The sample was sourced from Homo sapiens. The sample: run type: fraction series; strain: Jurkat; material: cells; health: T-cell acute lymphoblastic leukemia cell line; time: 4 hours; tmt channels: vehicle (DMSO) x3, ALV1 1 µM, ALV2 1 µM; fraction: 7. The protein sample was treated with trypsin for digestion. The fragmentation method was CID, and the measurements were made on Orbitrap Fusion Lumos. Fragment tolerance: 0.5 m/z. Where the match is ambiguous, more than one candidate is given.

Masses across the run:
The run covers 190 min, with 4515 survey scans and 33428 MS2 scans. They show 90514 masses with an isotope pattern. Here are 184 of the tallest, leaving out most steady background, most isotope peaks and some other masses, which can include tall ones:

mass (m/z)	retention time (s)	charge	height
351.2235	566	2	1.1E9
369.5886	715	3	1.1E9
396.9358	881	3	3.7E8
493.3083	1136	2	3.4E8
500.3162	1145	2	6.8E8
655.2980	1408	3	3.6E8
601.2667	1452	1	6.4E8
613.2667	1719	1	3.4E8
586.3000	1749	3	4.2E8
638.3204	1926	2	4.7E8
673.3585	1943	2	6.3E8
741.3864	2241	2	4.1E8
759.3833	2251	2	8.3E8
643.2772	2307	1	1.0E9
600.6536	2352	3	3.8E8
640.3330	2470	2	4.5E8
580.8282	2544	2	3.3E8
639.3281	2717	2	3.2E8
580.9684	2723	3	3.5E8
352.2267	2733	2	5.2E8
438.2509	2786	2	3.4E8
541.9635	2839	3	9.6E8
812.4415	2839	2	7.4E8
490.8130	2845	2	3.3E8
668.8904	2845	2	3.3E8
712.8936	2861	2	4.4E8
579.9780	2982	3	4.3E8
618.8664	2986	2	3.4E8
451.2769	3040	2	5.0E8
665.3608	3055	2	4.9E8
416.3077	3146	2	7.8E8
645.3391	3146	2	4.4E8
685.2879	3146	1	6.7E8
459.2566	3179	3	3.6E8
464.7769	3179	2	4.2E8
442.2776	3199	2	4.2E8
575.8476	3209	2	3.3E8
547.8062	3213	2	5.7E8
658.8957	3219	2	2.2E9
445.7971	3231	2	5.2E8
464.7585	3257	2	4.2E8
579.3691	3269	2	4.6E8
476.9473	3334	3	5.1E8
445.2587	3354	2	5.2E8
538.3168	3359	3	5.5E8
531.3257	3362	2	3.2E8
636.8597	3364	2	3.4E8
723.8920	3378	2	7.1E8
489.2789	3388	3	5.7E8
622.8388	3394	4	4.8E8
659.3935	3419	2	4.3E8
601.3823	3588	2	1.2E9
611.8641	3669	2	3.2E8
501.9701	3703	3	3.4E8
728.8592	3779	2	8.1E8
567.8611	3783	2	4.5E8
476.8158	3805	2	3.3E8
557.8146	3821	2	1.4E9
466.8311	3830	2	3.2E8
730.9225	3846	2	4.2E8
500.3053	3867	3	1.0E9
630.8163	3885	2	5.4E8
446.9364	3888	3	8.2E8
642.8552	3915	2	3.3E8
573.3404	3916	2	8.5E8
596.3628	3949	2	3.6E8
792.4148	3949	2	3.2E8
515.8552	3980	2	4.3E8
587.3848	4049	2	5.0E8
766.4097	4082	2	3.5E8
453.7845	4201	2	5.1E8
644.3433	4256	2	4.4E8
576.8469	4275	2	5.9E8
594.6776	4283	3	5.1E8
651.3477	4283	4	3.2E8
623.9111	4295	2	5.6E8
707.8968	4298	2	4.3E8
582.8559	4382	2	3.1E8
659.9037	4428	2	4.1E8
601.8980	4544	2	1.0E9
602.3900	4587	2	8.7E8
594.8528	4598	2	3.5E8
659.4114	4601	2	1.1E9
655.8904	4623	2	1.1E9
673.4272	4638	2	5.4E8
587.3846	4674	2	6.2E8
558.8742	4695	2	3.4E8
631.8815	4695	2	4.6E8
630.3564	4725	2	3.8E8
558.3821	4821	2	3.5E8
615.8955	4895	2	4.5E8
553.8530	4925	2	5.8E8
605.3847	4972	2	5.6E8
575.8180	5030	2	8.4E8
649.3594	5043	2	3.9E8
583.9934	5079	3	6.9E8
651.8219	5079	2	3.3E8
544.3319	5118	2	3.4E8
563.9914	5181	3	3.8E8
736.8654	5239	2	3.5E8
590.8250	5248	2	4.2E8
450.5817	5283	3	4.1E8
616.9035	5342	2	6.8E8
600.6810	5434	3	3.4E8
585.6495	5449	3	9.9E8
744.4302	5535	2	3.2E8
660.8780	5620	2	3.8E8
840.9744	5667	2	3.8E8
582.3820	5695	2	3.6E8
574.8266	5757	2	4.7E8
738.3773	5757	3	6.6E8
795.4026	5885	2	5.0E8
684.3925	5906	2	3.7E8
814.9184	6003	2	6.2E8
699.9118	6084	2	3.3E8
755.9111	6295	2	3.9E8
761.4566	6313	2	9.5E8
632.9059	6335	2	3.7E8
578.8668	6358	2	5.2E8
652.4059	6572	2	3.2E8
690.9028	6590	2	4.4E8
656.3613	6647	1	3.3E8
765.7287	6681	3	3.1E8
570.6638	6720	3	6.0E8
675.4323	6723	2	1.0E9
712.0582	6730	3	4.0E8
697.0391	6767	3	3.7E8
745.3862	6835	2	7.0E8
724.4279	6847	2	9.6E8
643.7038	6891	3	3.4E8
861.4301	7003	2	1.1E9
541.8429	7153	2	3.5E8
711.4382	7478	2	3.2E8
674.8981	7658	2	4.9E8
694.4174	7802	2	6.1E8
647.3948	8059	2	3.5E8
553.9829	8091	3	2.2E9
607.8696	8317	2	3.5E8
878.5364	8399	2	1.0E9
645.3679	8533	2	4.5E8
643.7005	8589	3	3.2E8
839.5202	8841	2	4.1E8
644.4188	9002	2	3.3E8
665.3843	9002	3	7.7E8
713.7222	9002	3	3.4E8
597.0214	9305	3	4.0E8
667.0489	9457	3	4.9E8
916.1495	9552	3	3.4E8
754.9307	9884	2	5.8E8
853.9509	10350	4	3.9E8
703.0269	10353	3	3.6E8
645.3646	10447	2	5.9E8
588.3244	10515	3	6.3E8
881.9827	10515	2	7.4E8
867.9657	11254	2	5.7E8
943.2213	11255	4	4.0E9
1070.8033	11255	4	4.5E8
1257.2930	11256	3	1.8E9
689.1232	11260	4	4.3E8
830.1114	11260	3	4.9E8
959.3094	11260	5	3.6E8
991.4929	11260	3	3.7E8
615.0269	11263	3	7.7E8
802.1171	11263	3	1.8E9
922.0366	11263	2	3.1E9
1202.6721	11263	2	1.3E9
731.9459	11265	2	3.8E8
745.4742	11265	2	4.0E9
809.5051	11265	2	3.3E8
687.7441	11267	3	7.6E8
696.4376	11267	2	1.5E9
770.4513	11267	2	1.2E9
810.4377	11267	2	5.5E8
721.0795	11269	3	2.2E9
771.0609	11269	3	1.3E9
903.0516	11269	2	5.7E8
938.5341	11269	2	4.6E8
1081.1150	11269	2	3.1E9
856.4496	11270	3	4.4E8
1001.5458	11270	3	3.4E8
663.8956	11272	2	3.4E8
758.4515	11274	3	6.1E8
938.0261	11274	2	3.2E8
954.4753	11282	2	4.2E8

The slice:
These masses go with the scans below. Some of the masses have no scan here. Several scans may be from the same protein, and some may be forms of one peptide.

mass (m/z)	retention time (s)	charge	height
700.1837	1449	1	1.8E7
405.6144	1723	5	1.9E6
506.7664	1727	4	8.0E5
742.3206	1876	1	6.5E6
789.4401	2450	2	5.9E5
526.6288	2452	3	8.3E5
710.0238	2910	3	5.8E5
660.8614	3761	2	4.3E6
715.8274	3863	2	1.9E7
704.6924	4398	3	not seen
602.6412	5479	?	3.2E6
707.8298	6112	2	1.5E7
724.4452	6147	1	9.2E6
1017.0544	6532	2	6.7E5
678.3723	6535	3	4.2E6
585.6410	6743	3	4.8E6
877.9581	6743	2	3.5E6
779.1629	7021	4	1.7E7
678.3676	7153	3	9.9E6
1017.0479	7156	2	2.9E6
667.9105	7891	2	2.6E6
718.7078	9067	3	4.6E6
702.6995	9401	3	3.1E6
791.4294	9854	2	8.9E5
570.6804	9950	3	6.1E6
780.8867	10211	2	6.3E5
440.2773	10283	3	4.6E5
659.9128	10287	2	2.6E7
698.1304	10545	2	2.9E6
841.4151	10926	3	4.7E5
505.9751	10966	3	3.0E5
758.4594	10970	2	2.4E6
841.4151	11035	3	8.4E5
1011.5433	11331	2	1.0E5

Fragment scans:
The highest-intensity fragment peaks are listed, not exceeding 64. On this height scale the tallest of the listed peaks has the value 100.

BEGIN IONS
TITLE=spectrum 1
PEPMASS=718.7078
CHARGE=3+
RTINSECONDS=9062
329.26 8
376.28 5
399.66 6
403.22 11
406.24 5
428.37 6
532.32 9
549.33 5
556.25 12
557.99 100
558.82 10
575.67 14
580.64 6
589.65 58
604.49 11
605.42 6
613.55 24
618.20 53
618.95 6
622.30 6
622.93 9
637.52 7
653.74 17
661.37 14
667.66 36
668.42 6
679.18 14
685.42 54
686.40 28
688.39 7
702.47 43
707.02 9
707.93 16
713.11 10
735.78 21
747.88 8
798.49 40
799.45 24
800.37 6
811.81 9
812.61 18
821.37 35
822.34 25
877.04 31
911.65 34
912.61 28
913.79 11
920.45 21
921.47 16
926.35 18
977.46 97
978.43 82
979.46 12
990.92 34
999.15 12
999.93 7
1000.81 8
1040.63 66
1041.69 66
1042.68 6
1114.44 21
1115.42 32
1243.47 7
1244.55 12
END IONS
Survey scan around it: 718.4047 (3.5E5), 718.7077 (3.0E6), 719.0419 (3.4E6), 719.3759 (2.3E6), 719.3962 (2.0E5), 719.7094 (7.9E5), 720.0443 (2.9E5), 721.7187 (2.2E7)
Best candidate: (+229.16)-VVQELLEHGVC(+57.02)EEVER (confidence 99%)
Identified fragments:
y3 403.22
y4 532.32
y5 661.37
y6 821.37
y7 920.45
y8 977.46
y9 1114.44
y9^2+ 557.99
y10 1243.47
y10^2+ 622.30
y11^2+ 679.18
y12^2+ 735.78
b1 329.26
b2 428.37
b3 556.25
b4 685.42
b5 798.49
b6 911.65
b7 1040.63
b8^2+ 589.65
b9^2+ 618.20
b10^2+ 667.66
b11^2+ 747.88
b12^2+ 811.81
b14^2+ 926.35
b15^2+ 990.92
precursor-18^3+ 713.11
b4 iso1 686.40
b5 iso1 799.45
y7 iso1 921.47

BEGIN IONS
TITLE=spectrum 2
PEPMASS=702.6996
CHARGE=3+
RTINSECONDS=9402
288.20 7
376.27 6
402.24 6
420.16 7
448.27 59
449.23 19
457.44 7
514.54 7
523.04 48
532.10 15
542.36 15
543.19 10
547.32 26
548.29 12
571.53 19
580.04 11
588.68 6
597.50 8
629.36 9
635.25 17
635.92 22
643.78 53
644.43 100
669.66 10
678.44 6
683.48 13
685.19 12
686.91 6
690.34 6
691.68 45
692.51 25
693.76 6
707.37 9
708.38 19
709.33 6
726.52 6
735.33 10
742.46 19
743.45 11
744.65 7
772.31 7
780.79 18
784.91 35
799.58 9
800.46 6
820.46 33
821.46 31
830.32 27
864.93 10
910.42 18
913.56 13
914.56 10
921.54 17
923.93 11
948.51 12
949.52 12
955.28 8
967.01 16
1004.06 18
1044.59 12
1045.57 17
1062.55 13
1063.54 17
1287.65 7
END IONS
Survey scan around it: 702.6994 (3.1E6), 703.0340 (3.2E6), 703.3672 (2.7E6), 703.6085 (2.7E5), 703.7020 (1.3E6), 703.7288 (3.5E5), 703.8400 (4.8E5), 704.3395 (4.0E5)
Best candidate: (+229.16)-LAQSLGNMNQIC(+57.02)VC(+57.02)IR (confidence 99%)
Identified fragments:
y2 288.20
y3 448.27
y4 547.32
y5 707.37
y6 820.46
y7 948.51
y8 1062.55
y8^2+ 532.10
y9^2+ 597.50
b3 542.36
b4 629.36
b5 742.46
b6 799.58
b7 913.56
b7^2+ 457.44
b8 1044.59
b8^2+ 523.04
b9^2+ 580.04
b10^2+ 643.78
b12^2+ 780.79
b13^2+ 830.32
b14^2+ 910.42
y5-17 690.34
b11-18^2+ 691.68
y3 iso1 449.23
y4 iso1 548.29
b5 iso1 743.45

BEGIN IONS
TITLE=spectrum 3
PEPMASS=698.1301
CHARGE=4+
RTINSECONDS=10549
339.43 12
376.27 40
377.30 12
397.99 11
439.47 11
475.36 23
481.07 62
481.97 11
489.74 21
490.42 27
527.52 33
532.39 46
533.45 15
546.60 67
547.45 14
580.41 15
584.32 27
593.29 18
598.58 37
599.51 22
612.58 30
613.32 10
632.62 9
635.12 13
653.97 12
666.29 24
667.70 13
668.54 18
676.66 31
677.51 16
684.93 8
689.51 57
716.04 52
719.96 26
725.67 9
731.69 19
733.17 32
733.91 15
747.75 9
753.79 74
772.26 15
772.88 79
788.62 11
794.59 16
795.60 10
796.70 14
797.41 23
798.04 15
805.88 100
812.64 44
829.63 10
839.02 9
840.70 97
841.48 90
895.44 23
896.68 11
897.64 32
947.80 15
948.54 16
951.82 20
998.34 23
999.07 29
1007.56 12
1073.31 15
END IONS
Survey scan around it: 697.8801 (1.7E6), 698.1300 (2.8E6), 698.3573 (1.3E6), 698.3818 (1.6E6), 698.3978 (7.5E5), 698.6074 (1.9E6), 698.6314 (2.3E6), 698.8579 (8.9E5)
Best candidate: (+229.16)-ALPSPVTTLSQLQGLPHFGEHSSR selected as M+1 (confidence 55%); (+229.16)-ALPSPVTTLSQ(+0.98)LQGLPHFGEHSSR (confidence 5%)
Identified fragments (best match):
y9^2+ 527.52
y11^2+ 612.58
y12^2+ 676.66
y13^2+ 733.17
y15^2+ 840.70
y17^2+ 947.80
y18^2+ 998.34
b6 794.59
b7 895.44
b4-18 580.41
y16^3+ or b4 598.58
b6 iso1 795.60

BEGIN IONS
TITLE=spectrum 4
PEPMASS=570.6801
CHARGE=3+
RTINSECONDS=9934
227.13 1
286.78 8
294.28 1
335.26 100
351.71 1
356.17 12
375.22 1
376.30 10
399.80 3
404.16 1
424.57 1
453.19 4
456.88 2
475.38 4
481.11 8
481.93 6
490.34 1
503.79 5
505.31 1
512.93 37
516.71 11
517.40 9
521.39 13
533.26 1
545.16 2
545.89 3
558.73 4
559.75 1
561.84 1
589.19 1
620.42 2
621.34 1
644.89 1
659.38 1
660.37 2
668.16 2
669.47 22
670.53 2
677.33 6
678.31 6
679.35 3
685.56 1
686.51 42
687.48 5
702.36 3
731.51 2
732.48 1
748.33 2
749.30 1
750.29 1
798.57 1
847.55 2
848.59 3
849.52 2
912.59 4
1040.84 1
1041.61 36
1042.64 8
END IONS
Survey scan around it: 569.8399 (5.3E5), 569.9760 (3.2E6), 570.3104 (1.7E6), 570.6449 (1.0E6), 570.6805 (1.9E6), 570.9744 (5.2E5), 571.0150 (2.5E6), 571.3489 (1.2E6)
Best candidate: (+229.16)-IFPVPEEPPVK(+229.16) (confidence 99%)
Identified fragments:
y1 376.30
y2 475.38
y3^2+ 286.78
y4 669.47
y4^2+ 335.26
y5 798.57
y5^2+ 399.80
y7^2+ 512.93
b4 686.51
b6 912.59
b7 1041.61
b7^2+ 521.39
y7-18^2+ 503.79
y4 iso1 670.53
b4 iso1 687.48
b7 iso1 1042.64

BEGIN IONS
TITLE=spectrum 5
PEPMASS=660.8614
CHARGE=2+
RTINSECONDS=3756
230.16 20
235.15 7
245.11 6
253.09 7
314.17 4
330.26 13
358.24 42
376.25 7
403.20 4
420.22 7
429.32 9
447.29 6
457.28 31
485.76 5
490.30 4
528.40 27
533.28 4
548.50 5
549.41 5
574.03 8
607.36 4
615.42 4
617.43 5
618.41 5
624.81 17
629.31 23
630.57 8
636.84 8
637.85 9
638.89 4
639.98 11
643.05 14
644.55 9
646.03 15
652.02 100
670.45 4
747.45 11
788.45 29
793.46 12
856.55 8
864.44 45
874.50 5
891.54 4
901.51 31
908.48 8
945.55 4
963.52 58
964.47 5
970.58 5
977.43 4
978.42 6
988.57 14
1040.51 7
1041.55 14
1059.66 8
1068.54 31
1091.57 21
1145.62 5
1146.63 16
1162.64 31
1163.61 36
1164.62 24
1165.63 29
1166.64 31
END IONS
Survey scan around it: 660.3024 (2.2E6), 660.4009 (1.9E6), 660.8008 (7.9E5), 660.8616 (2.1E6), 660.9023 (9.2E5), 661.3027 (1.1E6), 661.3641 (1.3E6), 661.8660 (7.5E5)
Best candidate: (+229.16)-QVAEMLSASR (confidence 99%)
Identified fragments:
y4 420.22
y5 533.28
y7 793.46
y8 864.44
y9 963.52
b1 358.24
b2 457.28
b3 528.40
b5 788.45
b6 901.51
b7 988.57
b8 1059.66
b9 1146.63
y2-17 245.11
y4-17 403.20
y9-18 945.55
b7-18 970.58
b8-18 1041.55
a1 330.26
a2 429.32
a4 629.31
precursor-18^2+ 652.02
y9 iso1 964.47

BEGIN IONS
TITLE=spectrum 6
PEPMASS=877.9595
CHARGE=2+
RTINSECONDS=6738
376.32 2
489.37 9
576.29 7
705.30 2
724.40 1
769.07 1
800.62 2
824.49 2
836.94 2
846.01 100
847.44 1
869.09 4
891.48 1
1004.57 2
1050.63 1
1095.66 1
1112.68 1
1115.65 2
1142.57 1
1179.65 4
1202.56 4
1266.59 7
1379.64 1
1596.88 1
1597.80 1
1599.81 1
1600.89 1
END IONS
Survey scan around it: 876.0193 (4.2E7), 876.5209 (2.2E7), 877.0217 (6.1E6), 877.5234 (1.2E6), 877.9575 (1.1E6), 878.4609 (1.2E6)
Best candidate: (+229.16)-AC(+57.02)DESVLM(+15.99)DLK(+229.16) (confidence 99%)
Identified fragments:
y1 376.32
y2 489.37
y8 1179.65
b3 576.29
b4 705.30
b6 891.48
b7 1004.57
b9 1266.59
b10 1379.64
precursor-18^2+ 869.09

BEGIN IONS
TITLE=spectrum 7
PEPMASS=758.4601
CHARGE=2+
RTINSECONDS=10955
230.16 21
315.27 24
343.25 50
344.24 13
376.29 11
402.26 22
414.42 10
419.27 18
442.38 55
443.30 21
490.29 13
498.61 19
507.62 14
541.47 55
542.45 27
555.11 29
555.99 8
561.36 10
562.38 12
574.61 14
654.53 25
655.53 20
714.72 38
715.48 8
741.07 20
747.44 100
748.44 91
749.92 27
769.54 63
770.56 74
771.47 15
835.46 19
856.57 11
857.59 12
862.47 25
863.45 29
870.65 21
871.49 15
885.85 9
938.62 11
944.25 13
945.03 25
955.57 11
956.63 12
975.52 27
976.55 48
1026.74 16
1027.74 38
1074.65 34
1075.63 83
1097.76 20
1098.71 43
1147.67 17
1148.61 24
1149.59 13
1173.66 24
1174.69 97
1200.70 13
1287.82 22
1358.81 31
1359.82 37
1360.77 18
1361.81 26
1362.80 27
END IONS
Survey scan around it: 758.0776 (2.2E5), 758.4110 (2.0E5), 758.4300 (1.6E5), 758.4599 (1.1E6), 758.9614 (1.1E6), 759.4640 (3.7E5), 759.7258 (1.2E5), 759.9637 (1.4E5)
Best candidate: (+229.16)-LVVIDSVAAPFR (confidence 99%)
Identified fragments:
y3 419.27
y4 490.29
y5 561.36
y7 747.44
y8 862.47
y9 975.52
y10 1074.65
y11 1173.66
b1 343.25
b2 442.38
b3 541.47
b4 654.53
b5 769.54
b6 856.57
b7 955.57
b8 1026.74
b9 1097.76
y3-17 402.26
a1 315.27
a2 414.42
b2 iso1 443.30

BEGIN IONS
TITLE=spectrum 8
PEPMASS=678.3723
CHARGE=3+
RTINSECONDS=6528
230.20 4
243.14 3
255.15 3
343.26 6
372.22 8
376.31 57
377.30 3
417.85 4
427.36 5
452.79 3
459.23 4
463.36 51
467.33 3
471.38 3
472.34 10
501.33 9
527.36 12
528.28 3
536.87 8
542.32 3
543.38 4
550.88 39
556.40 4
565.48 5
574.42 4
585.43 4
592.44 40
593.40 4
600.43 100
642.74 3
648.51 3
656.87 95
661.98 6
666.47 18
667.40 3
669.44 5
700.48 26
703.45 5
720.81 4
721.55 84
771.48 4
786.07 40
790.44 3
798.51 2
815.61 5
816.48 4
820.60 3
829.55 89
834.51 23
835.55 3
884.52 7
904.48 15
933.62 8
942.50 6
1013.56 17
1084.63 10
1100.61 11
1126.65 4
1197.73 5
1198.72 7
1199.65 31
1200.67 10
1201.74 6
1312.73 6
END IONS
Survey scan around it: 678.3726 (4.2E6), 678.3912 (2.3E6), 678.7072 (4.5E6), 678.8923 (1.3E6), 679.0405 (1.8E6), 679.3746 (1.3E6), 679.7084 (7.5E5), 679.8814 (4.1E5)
Best candidate: (+229.16)-ELASC(+57.02)NPVVLEESK(+229.16) (confidence 99%)
Identified fragments:
y1 376.31
y2 463.36
y3 592.44
y5 834.51
y5^2+ 417.85
y6 933.62
y6^2+ 467.33
y8^2+ 565.48
b2 472.34
b3 543.38
b5 790.44
b6 904.48
b7^2+ 501.33
b8 1100.61
b8^2+ 550.88
b9 1199.65
b9^2+ 600.43
b10 1312.73
b10^2+ 656.87
b12^2+ 786.07
b13^2+ 829.55
y3-18 574.42
y4-18 703.45
y8-18^2+ 556.40
b13-18^2+ 820.60
b11^2+ or y4 721.55
y1 iso1 377.30
y3 iso1 593.40
y5 iso1 835.55
b9 iso1 1200.67

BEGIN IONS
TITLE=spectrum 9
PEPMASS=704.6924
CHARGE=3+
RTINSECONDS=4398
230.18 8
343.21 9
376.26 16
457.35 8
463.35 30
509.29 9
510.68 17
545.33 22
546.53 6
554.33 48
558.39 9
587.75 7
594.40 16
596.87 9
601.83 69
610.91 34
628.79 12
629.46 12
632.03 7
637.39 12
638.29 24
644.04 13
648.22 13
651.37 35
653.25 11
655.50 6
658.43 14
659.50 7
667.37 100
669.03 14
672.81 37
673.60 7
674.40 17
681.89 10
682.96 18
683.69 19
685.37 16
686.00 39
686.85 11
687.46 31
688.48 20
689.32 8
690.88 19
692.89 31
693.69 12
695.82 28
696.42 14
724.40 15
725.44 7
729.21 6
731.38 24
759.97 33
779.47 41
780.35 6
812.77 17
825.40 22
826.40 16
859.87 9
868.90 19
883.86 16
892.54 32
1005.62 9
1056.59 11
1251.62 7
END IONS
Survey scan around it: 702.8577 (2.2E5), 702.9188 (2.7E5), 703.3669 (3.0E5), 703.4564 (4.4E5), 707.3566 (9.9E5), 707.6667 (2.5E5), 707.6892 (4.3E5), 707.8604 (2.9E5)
Best candidate: (+229.16)-C(+57.02)YSADGHSILAGGMSK(+229.16) (confidence 99%)
Identified fragments:
y1 376.26
y2 463.35
y3 594.40
y4 651.37
y6 779.47
y7 892.54
y8 1005.62
y11^2+ 644.04
b7^2+ 510.68
b8^2+ 554.33
b9^2+ 610.91
b10^2+ 667.37
b12^2+ 731.38
b13^2+ 759.97
b14^2+ 825.40
b15^2+ 868.90
b8-18^2+ 545.33
b9-18^2+ 601.83
b10-18^2+ 658.43
b15-18^2+ 859.87

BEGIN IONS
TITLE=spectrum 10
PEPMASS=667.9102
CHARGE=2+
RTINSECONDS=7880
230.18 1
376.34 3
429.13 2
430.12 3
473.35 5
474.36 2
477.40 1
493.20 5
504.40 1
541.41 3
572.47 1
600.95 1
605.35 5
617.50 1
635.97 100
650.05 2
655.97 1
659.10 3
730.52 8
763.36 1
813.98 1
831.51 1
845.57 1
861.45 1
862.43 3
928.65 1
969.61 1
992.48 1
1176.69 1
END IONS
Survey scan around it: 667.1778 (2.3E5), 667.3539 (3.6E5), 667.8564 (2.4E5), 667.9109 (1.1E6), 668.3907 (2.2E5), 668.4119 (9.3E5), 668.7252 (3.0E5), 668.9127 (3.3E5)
Best candidate: (+229.16)-LM(+15.99)DLLQK(+229.16) (confidence 90%)
Identified fragments:
y1 376.34
y2 504.40
y3 617.50
y4 730.52
b3 605.35
b5 831.51
b2-17 473.35
precursor-18^2+ 659.10

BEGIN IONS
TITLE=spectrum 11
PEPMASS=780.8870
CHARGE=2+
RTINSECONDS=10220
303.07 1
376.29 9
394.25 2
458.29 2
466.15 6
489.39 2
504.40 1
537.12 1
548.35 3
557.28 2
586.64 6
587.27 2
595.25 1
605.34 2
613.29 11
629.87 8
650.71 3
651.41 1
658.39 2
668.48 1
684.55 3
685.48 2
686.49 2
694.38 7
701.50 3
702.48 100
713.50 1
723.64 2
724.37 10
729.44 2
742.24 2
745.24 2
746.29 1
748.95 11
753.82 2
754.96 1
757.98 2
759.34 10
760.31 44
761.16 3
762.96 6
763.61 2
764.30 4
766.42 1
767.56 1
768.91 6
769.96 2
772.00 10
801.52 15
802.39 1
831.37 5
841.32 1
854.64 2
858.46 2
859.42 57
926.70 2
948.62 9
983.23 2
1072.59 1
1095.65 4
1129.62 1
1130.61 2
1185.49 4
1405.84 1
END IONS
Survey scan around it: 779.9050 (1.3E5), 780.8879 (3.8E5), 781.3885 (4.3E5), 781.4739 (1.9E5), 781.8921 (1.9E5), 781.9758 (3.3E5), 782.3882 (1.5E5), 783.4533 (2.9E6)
Best candidate: (+42.01)-MEYFM(+15.99)VPTQK(+229.16) (confidence 99%)
Identified fragments:
y1 376.29
y2 504.40
y4 702.48
y5 801.52
y6 948.62
y7 1095.65
y7^2+ 548.35
y8^2+ 629.87
y9^2+ 694.38
b3 466.15
b4 613.29
b5 760.31
b6 859.42
b9 1185.49
y4-18 684.55
a6 831.37
precursor-18^2+ 772.00
b5 iso1 761.16
y5 iso1 802.39

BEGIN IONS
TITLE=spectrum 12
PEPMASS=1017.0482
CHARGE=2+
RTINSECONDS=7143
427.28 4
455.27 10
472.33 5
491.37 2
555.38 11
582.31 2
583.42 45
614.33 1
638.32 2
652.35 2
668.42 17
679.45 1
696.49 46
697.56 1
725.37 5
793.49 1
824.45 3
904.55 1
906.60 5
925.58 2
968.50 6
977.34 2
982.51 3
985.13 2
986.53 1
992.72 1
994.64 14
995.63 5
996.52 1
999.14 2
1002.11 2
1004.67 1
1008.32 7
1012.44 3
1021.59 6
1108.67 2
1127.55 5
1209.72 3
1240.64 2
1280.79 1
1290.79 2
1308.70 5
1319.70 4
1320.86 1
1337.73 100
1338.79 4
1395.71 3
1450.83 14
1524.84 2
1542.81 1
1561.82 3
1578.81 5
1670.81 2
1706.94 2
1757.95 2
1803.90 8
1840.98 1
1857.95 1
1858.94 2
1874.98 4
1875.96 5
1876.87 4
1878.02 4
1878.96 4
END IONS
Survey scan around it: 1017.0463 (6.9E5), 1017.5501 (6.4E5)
Best candidate: (+229.16)-PQQIPIDSTVSFGASTR (confidence 99%)
Identified fragments:
y6 638.32
y7 725.37
y8 824.45
y9 925.58
y10 1012.44
y11 1127.55
y13 1337.73
y14 1450.83
y15 1578.81
y16 1706.94
b2 455.27
b3 583.42
b4 696.49
b5 793.49
b6 906.60
b7 1021.59
b8 1108.67
b9 1209.72
b10 1308.70
b11 1395.71
b12 1542.81
b15 1757.95
b16 1858.94
y10-18 994.64
y13-18 1319.70
y15-17 1561.82
b4-17 679.45
b10-18 1290.79
b12-18 1524.84
b16-18 1840.98
a2 427.28
a3 555.38
a4 668.42
b4 iso1 697.56
y10-18 iso1 995.63
y13-18 iso1 1320.86
y13 iso1 1338.79

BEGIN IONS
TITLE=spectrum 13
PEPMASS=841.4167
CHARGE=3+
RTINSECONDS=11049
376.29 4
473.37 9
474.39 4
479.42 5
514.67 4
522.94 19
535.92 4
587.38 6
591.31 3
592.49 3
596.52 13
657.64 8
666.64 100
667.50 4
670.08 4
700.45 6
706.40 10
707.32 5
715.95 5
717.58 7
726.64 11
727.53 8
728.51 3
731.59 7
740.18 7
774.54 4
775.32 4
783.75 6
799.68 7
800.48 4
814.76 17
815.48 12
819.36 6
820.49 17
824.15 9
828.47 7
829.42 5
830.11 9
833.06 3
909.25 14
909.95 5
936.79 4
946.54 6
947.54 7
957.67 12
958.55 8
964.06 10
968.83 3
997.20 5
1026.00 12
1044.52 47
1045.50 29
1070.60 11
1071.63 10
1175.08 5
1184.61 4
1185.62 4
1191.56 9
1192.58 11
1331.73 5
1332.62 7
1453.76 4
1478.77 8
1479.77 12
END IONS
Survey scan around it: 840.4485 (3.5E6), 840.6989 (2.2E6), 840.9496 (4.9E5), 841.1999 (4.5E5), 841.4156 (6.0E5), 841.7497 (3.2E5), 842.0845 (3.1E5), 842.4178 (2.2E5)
Best candidate: (+229.16)-EEVLQELNM(+15.99)FPQLDDEATR (confidence 99%)
Identified fragments:
y5 591.31
y6 706.40
y7 819.36
y8 947.54
y9 1044.52
y9^2+ 522.94
y10 1191.56
y10^2+ 596.52
y12^2+ 726.64
b3 587.38
b4 700.45
b5 828.47
b7 1070.60
b8 1184.61
b9 1331.73
b9^2+ 666.64
b10 1478.77
b13^2+ 909.25
b14-18^2+ or b6 957.67
y6 iso1 707.32
b5 iso1 829.42
y9 iso1 1045.50

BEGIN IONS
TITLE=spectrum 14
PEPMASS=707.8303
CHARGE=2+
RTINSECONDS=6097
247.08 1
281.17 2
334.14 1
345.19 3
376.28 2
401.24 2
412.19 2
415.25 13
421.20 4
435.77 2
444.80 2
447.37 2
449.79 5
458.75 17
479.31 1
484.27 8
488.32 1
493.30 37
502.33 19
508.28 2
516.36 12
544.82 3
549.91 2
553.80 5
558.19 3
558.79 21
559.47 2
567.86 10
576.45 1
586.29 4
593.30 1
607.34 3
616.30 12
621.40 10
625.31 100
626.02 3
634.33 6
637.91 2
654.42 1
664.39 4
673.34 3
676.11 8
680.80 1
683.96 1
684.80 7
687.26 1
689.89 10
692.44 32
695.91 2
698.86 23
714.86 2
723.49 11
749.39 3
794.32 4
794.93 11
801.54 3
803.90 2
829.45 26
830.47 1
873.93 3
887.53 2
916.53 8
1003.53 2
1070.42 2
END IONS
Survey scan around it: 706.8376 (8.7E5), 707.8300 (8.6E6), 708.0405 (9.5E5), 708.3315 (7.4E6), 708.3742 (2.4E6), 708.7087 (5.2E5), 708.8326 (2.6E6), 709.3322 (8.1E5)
Best candidate: (+229.16)-DYLAHSSMDF (confidence 99%)
Identified fragments:
y2 281.17
y3 412.19
y5 586.29
y6 723.49
y7 794.32
y9 1070.42
b1 345.19
b2 508.28
b3 621.40
b4 692.44
b5 829.45
b5^2+ 415.25
b6 916.53
b6^2+ 458.75
b7 1003.53
b7^2+ 502.33
b8^2+ 567.86
b9^2+ 625.31
b7-18^2+ 493.30
a4 664.39
a5 801.54
precursor-18^2+ 698.86
b5 iso1 830.47

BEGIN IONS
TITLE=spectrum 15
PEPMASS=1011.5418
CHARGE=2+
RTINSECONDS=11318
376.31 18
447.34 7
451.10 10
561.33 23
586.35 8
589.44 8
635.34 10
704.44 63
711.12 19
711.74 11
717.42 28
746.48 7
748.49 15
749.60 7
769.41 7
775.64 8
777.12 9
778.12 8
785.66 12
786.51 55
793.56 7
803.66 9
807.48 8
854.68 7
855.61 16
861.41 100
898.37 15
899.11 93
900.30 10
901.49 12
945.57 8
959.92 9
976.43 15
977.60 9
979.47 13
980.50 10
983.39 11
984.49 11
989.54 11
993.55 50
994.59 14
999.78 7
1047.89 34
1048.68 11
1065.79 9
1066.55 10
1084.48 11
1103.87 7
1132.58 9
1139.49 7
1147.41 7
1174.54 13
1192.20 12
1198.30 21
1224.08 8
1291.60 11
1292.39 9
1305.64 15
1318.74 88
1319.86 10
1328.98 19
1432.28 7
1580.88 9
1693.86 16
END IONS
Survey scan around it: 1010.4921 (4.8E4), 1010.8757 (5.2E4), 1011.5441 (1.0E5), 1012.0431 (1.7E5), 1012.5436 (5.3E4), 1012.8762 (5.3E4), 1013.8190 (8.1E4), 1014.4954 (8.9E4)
Best candidate: (+229.16)-VLFDPFELDTSVTPGR (confidence 90%)
Identified fragments:
y7 717.42
y9 945.57
y12 1318.74
y14 1580.88
b3 589.44
b4 704.44
b9 1305.64
a3 561.33
y15 or b13 1693.86
y12 iso1 1319.86

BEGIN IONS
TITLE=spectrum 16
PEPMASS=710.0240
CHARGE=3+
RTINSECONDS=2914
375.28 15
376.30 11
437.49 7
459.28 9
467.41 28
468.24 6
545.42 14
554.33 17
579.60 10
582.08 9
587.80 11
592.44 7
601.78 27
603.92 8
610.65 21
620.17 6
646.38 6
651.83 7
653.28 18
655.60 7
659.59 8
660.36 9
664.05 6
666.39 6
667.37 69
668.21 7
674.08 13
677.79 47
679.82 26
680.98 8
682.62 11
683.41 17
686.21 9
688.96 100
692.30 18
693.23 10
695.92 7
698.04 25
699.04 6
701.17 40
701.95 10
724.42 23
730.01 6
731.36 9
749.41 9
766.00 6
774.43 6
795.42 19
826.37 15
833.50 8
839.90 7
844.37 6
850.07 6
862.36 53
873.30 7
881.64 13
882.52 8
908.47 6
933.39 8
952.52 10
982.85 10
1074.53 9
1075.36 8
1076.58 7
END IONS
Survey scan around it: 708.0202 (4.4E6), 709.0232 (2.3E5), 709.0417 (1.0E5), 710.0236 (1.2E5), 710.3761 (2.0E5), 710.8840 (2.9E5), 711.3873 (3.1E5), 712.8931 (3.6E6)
Compared with scan 9, the neutral mass is about 15.99 Da heavier. Shared peaks include that scan's b8^2+, b9^2+, b12^2+ and y1. Shifted by that mass, divided by the ion's charge: that scan's b14^2+ to 833.50, y4 to 667.37, y6 to 795.42, y7 to 908.47, y11^2+ to 651.83.
Best candidate: (+229.16)-C(+57.02)YSADGHSILAGGM(+15.99)SK(+229.16) (confidence 98%)
Identified fragments:
y1 376.30
y4 667.37
y5 724.42
y6 795.42
y7 908.47
y11^2+ 651.83
b5 826.37
b8^2+ 554.33
b9^2+ 610.65
b12^2+ 731.36
b14^2+ 833.50
y3-18 592.44
b8-18^2+ 545.42
b9-18^2+ 601.78
y4 iso1 668.21

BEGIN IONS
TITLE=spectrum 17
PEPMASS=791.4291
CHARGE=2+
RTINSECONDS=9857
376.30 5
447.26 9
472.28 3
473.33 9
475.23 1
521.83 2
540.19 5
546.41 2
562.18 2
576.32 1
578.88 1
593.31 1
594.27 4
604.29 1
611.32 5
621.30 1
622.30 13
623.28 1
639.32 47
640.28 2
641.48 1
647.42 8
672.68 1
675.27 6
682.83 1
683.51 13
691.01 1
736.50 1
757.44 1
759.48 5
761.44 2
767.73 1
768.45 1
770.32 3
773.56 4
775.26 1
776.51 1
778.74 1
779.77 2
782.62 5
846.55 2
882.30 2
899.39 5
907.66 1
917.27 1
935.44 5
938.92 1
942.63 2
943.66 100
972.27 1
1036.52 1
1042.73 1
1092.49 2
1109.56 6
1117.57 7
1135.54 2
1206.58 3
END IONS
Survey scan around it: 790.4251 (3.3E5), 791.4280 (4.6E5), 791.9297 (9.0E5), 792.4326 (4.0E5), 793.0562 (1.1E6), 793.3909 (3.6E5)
Best candidate: DYFNVPYPLPK(+229.16) (confidence 99%)
Identified fragments:
y1 376.30
y2 473.33
y4 683.51
y5 846.55
y6 943.66
y6^2+ 472.28
b4 540.19
b5 639.32
b7 899.39
b9 1109.56
b10 1206.58
b5-17 622.30
b7-17 882.30
b9-17 1092.49
a5 611.32
precursor-18^2+ 782.62
b5-17 iso1 623.28
b5 iso1 640.28

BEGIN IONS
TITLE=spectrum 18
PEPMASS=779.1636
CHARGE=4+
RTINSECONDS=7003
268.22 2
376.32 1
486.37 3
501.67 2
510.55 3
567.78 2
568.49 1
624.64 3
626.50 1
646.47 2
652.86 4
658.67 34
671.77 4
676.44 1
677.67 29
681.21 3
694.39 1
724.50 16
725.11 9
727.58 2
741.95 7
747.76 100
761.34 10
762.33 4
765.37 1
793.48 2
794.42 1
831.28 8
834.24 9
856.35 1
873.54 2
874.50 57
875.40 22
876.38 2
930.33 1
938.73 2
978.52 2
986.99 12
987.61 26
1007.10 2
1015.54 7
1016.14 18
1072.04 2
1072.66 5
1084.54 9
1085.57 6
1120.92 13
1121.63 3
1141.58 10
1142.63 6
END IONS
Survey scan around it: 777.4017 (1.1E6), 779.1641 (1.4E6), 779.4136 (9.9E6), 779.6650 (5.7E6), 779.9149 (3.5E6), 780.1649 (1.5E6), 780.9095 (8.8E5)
Best candidate: (+229.16)-GDEDDIPLGPQSNVSLLDQHQHLK(+229.16) (confidence 99%)
Identified fragments:
y6^2+ 510.55
y7^2+ 567.78
y8^2+ 624.64
y9^2+ 681.21
y10^2+ 724.50
y12^2+ 831.28
y15^2+ 986.99
y15^3+ 658.67
y16^2+ 1015.54
y16^3+ 677.67
y17^2+ 1072.04
y18^2+ 1120.92
y18^3+ 747.76
b5 761.34
b8 1084.54
b9 1141.58
b12^2+ 727.58
b14^2+ 834.24
b6 or y13^2+ 874.50
b5 iso1 762.33
b8 iso1 1085.57
b9 iso1 1142.63

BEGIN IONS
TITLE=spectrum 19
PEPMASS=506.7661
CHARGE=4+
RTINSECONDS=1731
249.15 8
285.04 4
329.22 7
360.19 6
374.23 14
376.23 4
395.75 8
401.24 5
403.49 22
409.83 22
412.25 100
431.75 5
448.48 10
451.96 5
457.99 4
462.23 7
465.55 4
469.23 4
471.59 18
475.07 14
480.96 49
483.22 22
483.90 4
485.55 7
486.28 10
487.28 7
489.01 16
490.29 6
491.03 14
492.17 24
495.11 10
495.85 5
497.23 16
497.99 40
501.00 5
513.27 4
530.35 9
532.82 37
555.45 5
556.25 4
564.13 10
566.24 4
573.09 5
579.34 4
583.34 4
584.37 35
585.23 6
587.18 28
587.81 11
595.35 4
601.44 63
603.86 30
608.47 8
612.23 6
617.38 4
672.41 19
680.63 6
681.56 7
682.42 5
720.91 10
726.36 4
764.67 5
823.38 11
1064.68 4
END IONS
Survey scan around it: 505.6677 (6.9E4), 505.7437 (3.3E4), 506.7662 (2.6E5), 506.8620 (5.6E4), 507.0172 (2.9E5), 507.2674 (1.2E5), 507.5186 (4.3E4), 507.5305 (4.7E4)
Best candidate: (+229.16)-VPSAPHFVHPNDHANR (confidence 99%)
Identified fragments:
y3 360.19
y4 497.23
y5 612.23
y6 726.36
y7 823.38
y7^2+ 412.25
y8^2+ 480.96
y9^2+ 530.35
y10^2+ 603.86
y11^2+ 672.41
y12^2+ 720.91
b1 329.22
b3 513.27
b4 584.37
b5 681.56
b6^2+ 409.83
b7^2+ 483.22
b8 1064.68
b8^2+ 532.82
b9^2+ 601.44
b12^2+ 764.67
b4 iso1 585.23

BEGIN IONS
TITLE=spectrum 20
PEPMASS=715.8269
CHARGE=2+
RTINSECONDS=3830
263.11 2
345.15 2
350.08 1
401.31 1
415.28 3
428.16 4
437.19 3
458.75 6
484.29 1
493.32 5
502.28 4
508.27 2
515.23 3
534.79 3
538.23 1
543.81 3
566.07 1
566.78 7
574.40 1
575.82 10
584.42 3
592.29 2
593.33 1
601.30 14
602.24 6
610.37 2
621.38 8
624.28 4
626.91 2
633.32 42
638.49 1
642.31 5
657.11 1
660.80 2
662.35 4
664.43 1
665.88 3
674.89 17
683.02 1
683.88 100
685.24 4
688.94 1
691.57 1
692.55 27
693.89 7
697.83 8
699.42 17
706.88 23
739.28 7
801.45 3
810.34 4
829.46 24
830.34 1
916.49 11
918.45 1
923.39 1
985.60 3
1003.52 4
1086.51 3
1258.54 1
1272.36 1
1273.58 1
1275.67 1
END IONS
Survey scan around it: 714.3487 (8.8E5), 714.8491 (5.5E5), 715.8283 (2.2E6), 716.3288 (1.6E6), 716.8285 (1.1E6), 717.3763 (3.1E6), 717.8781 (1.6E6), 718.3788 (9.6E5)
Relative to scan 14, the neutral mass is about 15.99 Da heavier. Recurring here: that scan's b3, b4, b5, b5^2+, b6, b6^2+, b7 and b7^2+. Moved by the same mass, divided by the ion's charge: that scan's b8^2+ to 575.82, b9^2+ to 633.32, y3 to 428.16, y6 to 739.28, y7 to 810.34.
Best candidate: (+229.16)-DYLAHSSM(+15.99)DF (confidence 99%)
Identified fragments:
y3 428.16
y4 515.23
y6 739.28
y7 810.34
y9 1086.51
y9^2+ 543.81
b1 345.15
b2 508.27
b3 621.38
b4 692.55
b5 829.46
b5^2+ 415.28
b6 916.49
b6^2+ 458.75
b7 1003.52
b7^2+ 502.28
b8^2+ 575.82
b9^2+ 633.32
y9-18^2+ 534.79
b7-18 985.60
a5 801.45
precursor-18^2+ 706.88
b5 iso1 830.34

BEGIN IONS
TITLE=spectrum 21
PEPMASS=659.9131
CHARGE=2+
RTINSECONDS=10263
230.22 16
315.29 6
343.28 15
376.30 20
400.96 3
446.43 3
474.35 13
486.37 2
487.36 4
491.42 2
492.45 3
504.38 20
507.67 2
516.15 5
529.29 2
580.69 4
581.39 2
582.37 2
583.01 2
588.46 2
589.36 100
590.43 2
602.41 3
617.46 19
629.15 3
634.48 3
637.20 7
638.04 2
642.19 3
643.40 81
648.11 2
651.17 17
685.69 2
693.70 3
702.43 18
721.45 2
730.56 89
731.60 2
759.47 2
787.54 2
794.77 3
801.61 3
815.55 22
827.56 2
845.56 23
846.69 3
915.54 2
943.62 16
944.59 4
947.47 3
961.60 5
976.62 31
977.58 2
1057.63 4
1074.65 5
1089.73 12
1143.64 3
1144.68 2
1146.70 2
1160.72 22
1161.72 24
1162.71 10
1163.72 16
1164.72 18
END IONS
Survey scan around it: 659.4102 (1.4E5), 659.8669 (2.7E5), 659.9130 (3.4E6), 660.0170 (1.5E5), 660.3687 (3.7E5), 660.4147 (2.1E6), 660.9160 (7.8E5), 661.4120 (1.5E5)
Against scan 10, this peptide measures about 15.99 Da lighter. The peaks in common include scan 10's y1, y2, y3 and y4. Shifted by that mass: that scan's b3 to 589.36, b5 to 815.55.
Best candidate: (+229.16)-LMDLLQK(+229.16) (confidence 99%)
Identified fragments:
y1 376.30
y2 504.38
y3 617.46
y4 730.56
y5 845.56
y6 976.62
b1 343.28
b2 474.35
b3 589.36
b4 702.43
b5 815.55
b6 943.62
y2-18 486.37
y2-17 487.36
y5-18 827.56
a1 315.29
a2 446.43
a6 915.54
precursor-18^2+ 651.17
b3 iso1 590.43
y4 iso1 731.60
y5 iso1 846.69
b6 iso1 944.59
y6 iso1 977.58

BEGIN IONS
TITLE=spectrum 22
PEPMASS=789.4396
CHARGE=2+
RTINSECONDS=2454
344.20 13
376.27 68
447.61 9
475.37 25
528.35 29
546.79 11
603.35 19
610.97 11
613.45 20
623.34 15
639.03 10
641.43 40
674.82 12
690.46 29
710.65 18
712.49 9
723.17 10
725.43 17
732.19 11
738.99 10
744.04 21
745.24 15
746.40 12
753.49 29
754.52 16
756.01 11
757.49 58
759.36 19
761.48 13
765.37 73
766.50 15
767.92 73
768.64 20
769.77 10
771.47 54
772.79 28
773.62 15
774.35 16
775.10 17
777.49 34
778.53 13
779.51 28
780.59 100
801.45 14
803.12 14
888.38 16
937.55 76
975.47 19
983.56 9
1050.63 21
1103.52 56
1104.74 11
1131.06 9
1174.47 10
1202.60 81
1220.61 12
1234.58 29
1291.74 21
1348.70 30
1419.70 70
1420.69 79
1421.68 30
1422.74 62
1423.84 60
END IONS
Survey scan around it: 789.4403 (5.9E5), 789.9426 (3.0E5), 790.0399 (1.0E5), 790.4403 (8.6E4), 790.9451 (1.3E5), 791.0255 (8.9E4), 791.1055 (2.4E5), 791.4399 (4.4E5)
Best candidate: (+229.16)-GGPSLC(+57.02)SSQVK(+229.16) (confidence 99%)
Identified fragments:
y1 376.27
y2 475.37
y3 603.35
y4 690.46
y5 777.49
y6 937.55
y7 1050.63
y9 1234.58
y10 1291.74
b2 344.20
b4 528.35
b5 641.43
b6 801.45
b7 888.38
b8 975.47
b9 1103.52
b10 1202.60
b5-18 623.34
a5 613.45
precursor-18^2+ 780.59
y5 iso1 778.53

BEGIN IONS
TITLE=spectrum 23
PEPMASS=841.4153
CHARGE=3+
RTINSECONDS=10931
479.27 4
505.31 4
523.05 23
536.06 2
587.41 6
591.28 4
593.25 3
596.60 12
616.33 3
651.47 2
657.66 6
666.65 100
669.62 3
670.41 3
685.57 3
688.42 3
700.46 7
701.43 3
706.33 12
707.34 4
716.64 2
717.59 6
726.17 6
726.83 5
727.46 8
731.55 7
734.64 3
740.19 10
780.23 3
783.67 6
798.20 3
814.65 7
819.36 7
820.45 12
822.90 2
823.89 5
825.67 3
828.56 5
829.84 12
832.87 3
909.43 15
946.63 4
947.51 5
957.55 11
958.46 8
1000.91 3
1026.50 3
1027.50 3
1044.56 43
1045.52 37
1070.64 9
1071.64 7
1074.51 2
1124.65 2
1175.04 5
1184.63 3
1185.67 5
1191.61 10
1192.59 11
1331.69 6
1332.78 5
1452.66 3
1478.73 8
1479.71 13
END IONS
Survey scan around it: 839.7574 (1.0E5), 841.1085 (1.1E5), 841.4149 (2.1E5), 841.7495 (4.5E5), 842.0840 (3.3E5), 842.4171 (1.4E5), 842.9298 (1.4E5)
Same precursor as scan 13, but 2 min earlier. The peaks in common include scan 13's y6, y7, y8, y9, y9^2+, y10, y10^2+ and y12^2+.
Best candidate: (+229.16)-EEVLQELNM(+15.99)FPQLDDEATR (confidence 99%)
Identified fragments:
y5 591.28
y6 706.33
y7 819.36
y8 947.51
y9 1044.56
y9^2+ 523.05
y10 1191.61
y10^2+ 596.60
y12 1452.66
y12^2+ 726.83
b4 700.46
b5 828.56
b6 957.55
b7 1070.64
b8 1184.63
b9 1331.69
b9^2+ 666.65
b10 1478.73
b10^2+ 740.19
b13^2+ 909.43
y6-18 688.42
y9-18 1026.50
b4 iso1 701.43
y6 iso1 707.34
b6 iso1 958.46
b7 iso1 1071.64
b9 iso1 1332.78

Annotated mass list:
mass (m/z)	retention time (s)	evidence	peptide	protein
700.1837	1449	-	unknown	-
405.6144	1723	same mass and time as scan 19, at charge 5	(+229.16)-VPSAPHFVHPNDHANR	GNL3L
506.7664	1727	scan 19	(+229.16)-VPSAPHFVHPNDHANR	GNL3L
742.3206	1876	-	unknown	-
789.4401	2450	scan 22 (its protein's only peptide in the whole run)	(+229.16)-GGPSLC(+57.02)SSQVK(+229.16)	ITPKB (rests on one peptide)
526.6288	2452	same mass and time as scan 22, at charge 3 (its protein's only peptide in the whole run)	(+229.16)-GGPSLC(+57.02)SSQVK(+229.16)	ITPKB (rests on one peptide)
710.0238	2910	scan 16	(+229.16)-C(+57.02)YSADGHSILAGGM(+15.99)SK(+229.16)	PWP2
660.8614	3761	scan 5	(+229.16)-QVAEMLSASR	ZBED1
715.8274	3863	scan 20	(+229.16)-DYLAHSSM(+15.99)DF	DDX41
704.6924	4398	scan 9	(+229.16)-C(+57.02)YSADGHSILAGGMSK(+229.16)	PWP2
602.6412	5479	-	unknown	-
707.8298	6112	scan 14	(+229.16)-DYLAHSSMDF	DDX41
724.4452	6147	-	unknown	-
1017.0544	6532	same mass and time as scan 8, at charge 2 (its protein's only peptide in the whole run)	(+229.16)-ELASC(+57.02)NPVVLEESK(+229.16)	CDYL (rests on one peptide)
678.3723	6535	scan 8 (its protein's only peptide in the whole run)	(+229.16)-ELASC(+57.02)NPVVLEESK(+229.16)	CDYL (rests on one peptide)
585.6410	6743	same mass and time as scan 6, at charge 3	(+229.16)-AC(+57.02)DESVLM(+15.99)DLK(+229.16)	DDX41
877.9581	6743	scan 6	(+229.16)-AC(+57.02)DESVLM(+15.99)DLK(+229.16)	DDX41
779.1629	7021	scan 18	(+229.16)-GDEDDIPLGPQSNVSLLDQHQHLK(+229.16)	DDX41
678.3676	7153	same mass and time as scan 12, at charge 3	(+229.16)-PQQIPIDSTVSFGASTR	PPP1R8
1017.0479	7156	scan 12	(+229.16)-PQQIPIDSTVSFGASTR	PPP1R8
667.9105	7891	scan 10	(+229.16)-LM(+15.99)DLLQK(+229.16)	DDX41
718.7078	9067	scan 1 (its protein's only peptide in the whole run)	(+229.16)-VVQELLEHGVC(+57.02)EEVER	POLM (rests on one peptide)
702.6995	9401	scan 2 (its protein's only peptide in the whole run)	(+229.16)-LAQSLGNMNQIC(+57.02)VC(+57.02)IR	NMD3 (rests on one peptide)
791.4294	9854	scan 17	DYFNVPYPLPK(+229.16)	NPEPPS (or a close relative)
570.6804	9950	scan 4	(+229.16)-IFPVPEEPPVK(+229.16)	ZBED1
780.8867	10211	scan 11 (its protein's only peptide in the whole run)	(+42.01)-MEYFM(+15.99)VPTQK(+229.16)	TFAP4 (rests on one peptide)
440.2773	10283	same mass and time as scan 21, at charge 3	(+229.16)-LMDLLQK(+229.16)	DDX41
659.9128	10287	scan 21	(+229.16)-LMDLLQK(+229.16)	DDX41
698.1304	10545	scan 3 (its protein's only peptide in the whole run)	(+229.16)-ALPSPVTTLSQLQGLPHFGEHSSR selected as M+1 (uncertain)	POLM, if the peptide is right (rests on one peptide)
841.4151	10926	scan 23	(+229.16)-EEVLQELNM(+15.99)FPQLDDEATR	GNL3L
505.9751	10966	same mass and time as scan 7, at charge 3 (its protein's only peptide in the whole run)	(+229.16)-LVVIDSVAAPFR	XRCC3 (rests on one peptide)
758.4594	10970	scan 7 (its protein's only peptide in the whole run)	(+229.16)-LVVIDSVAAPFR	XRCC3 (rests on one peptide)
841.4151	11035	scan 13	(+229.16)-EEVLQELNM(+15.99)FPQLDDEATR	GNL3L
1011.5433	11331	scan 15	(+229.16)-VLFDPFELDTSVTPGR	PWP2

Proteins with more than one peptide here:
- Scans 4 and 5: 2 peptides of E3 SUMO-protein ligase ZBED1 (ZBED1, O96006). These scans cover residues 406-415 and 520-530 of its 694 residues.
- Scans 6, 10, 14, 18, 20 and 21: 4 peptides of Probable ATP-dependent RNA helicase DDX41 (DDX41, Q9UJV9). These scans cover residues 72-95, 324-330, 539-549 and 613-622 of its 622 residues.
- Scans 9, 15 and 16: 2 peptides of Periodic tryptophan protein 2 homolog (PWP2, Q15269). These scans cover residues 612-627 and 734-749 of its 919 residues.
- Scans 13, 19 and 23: 2 peptides of Guanine nucleotide-binding protein-like 3-like protein (GNL3L, Q9NVN8). These scans cover residues 40-55 and 103-121 of its 582 residues.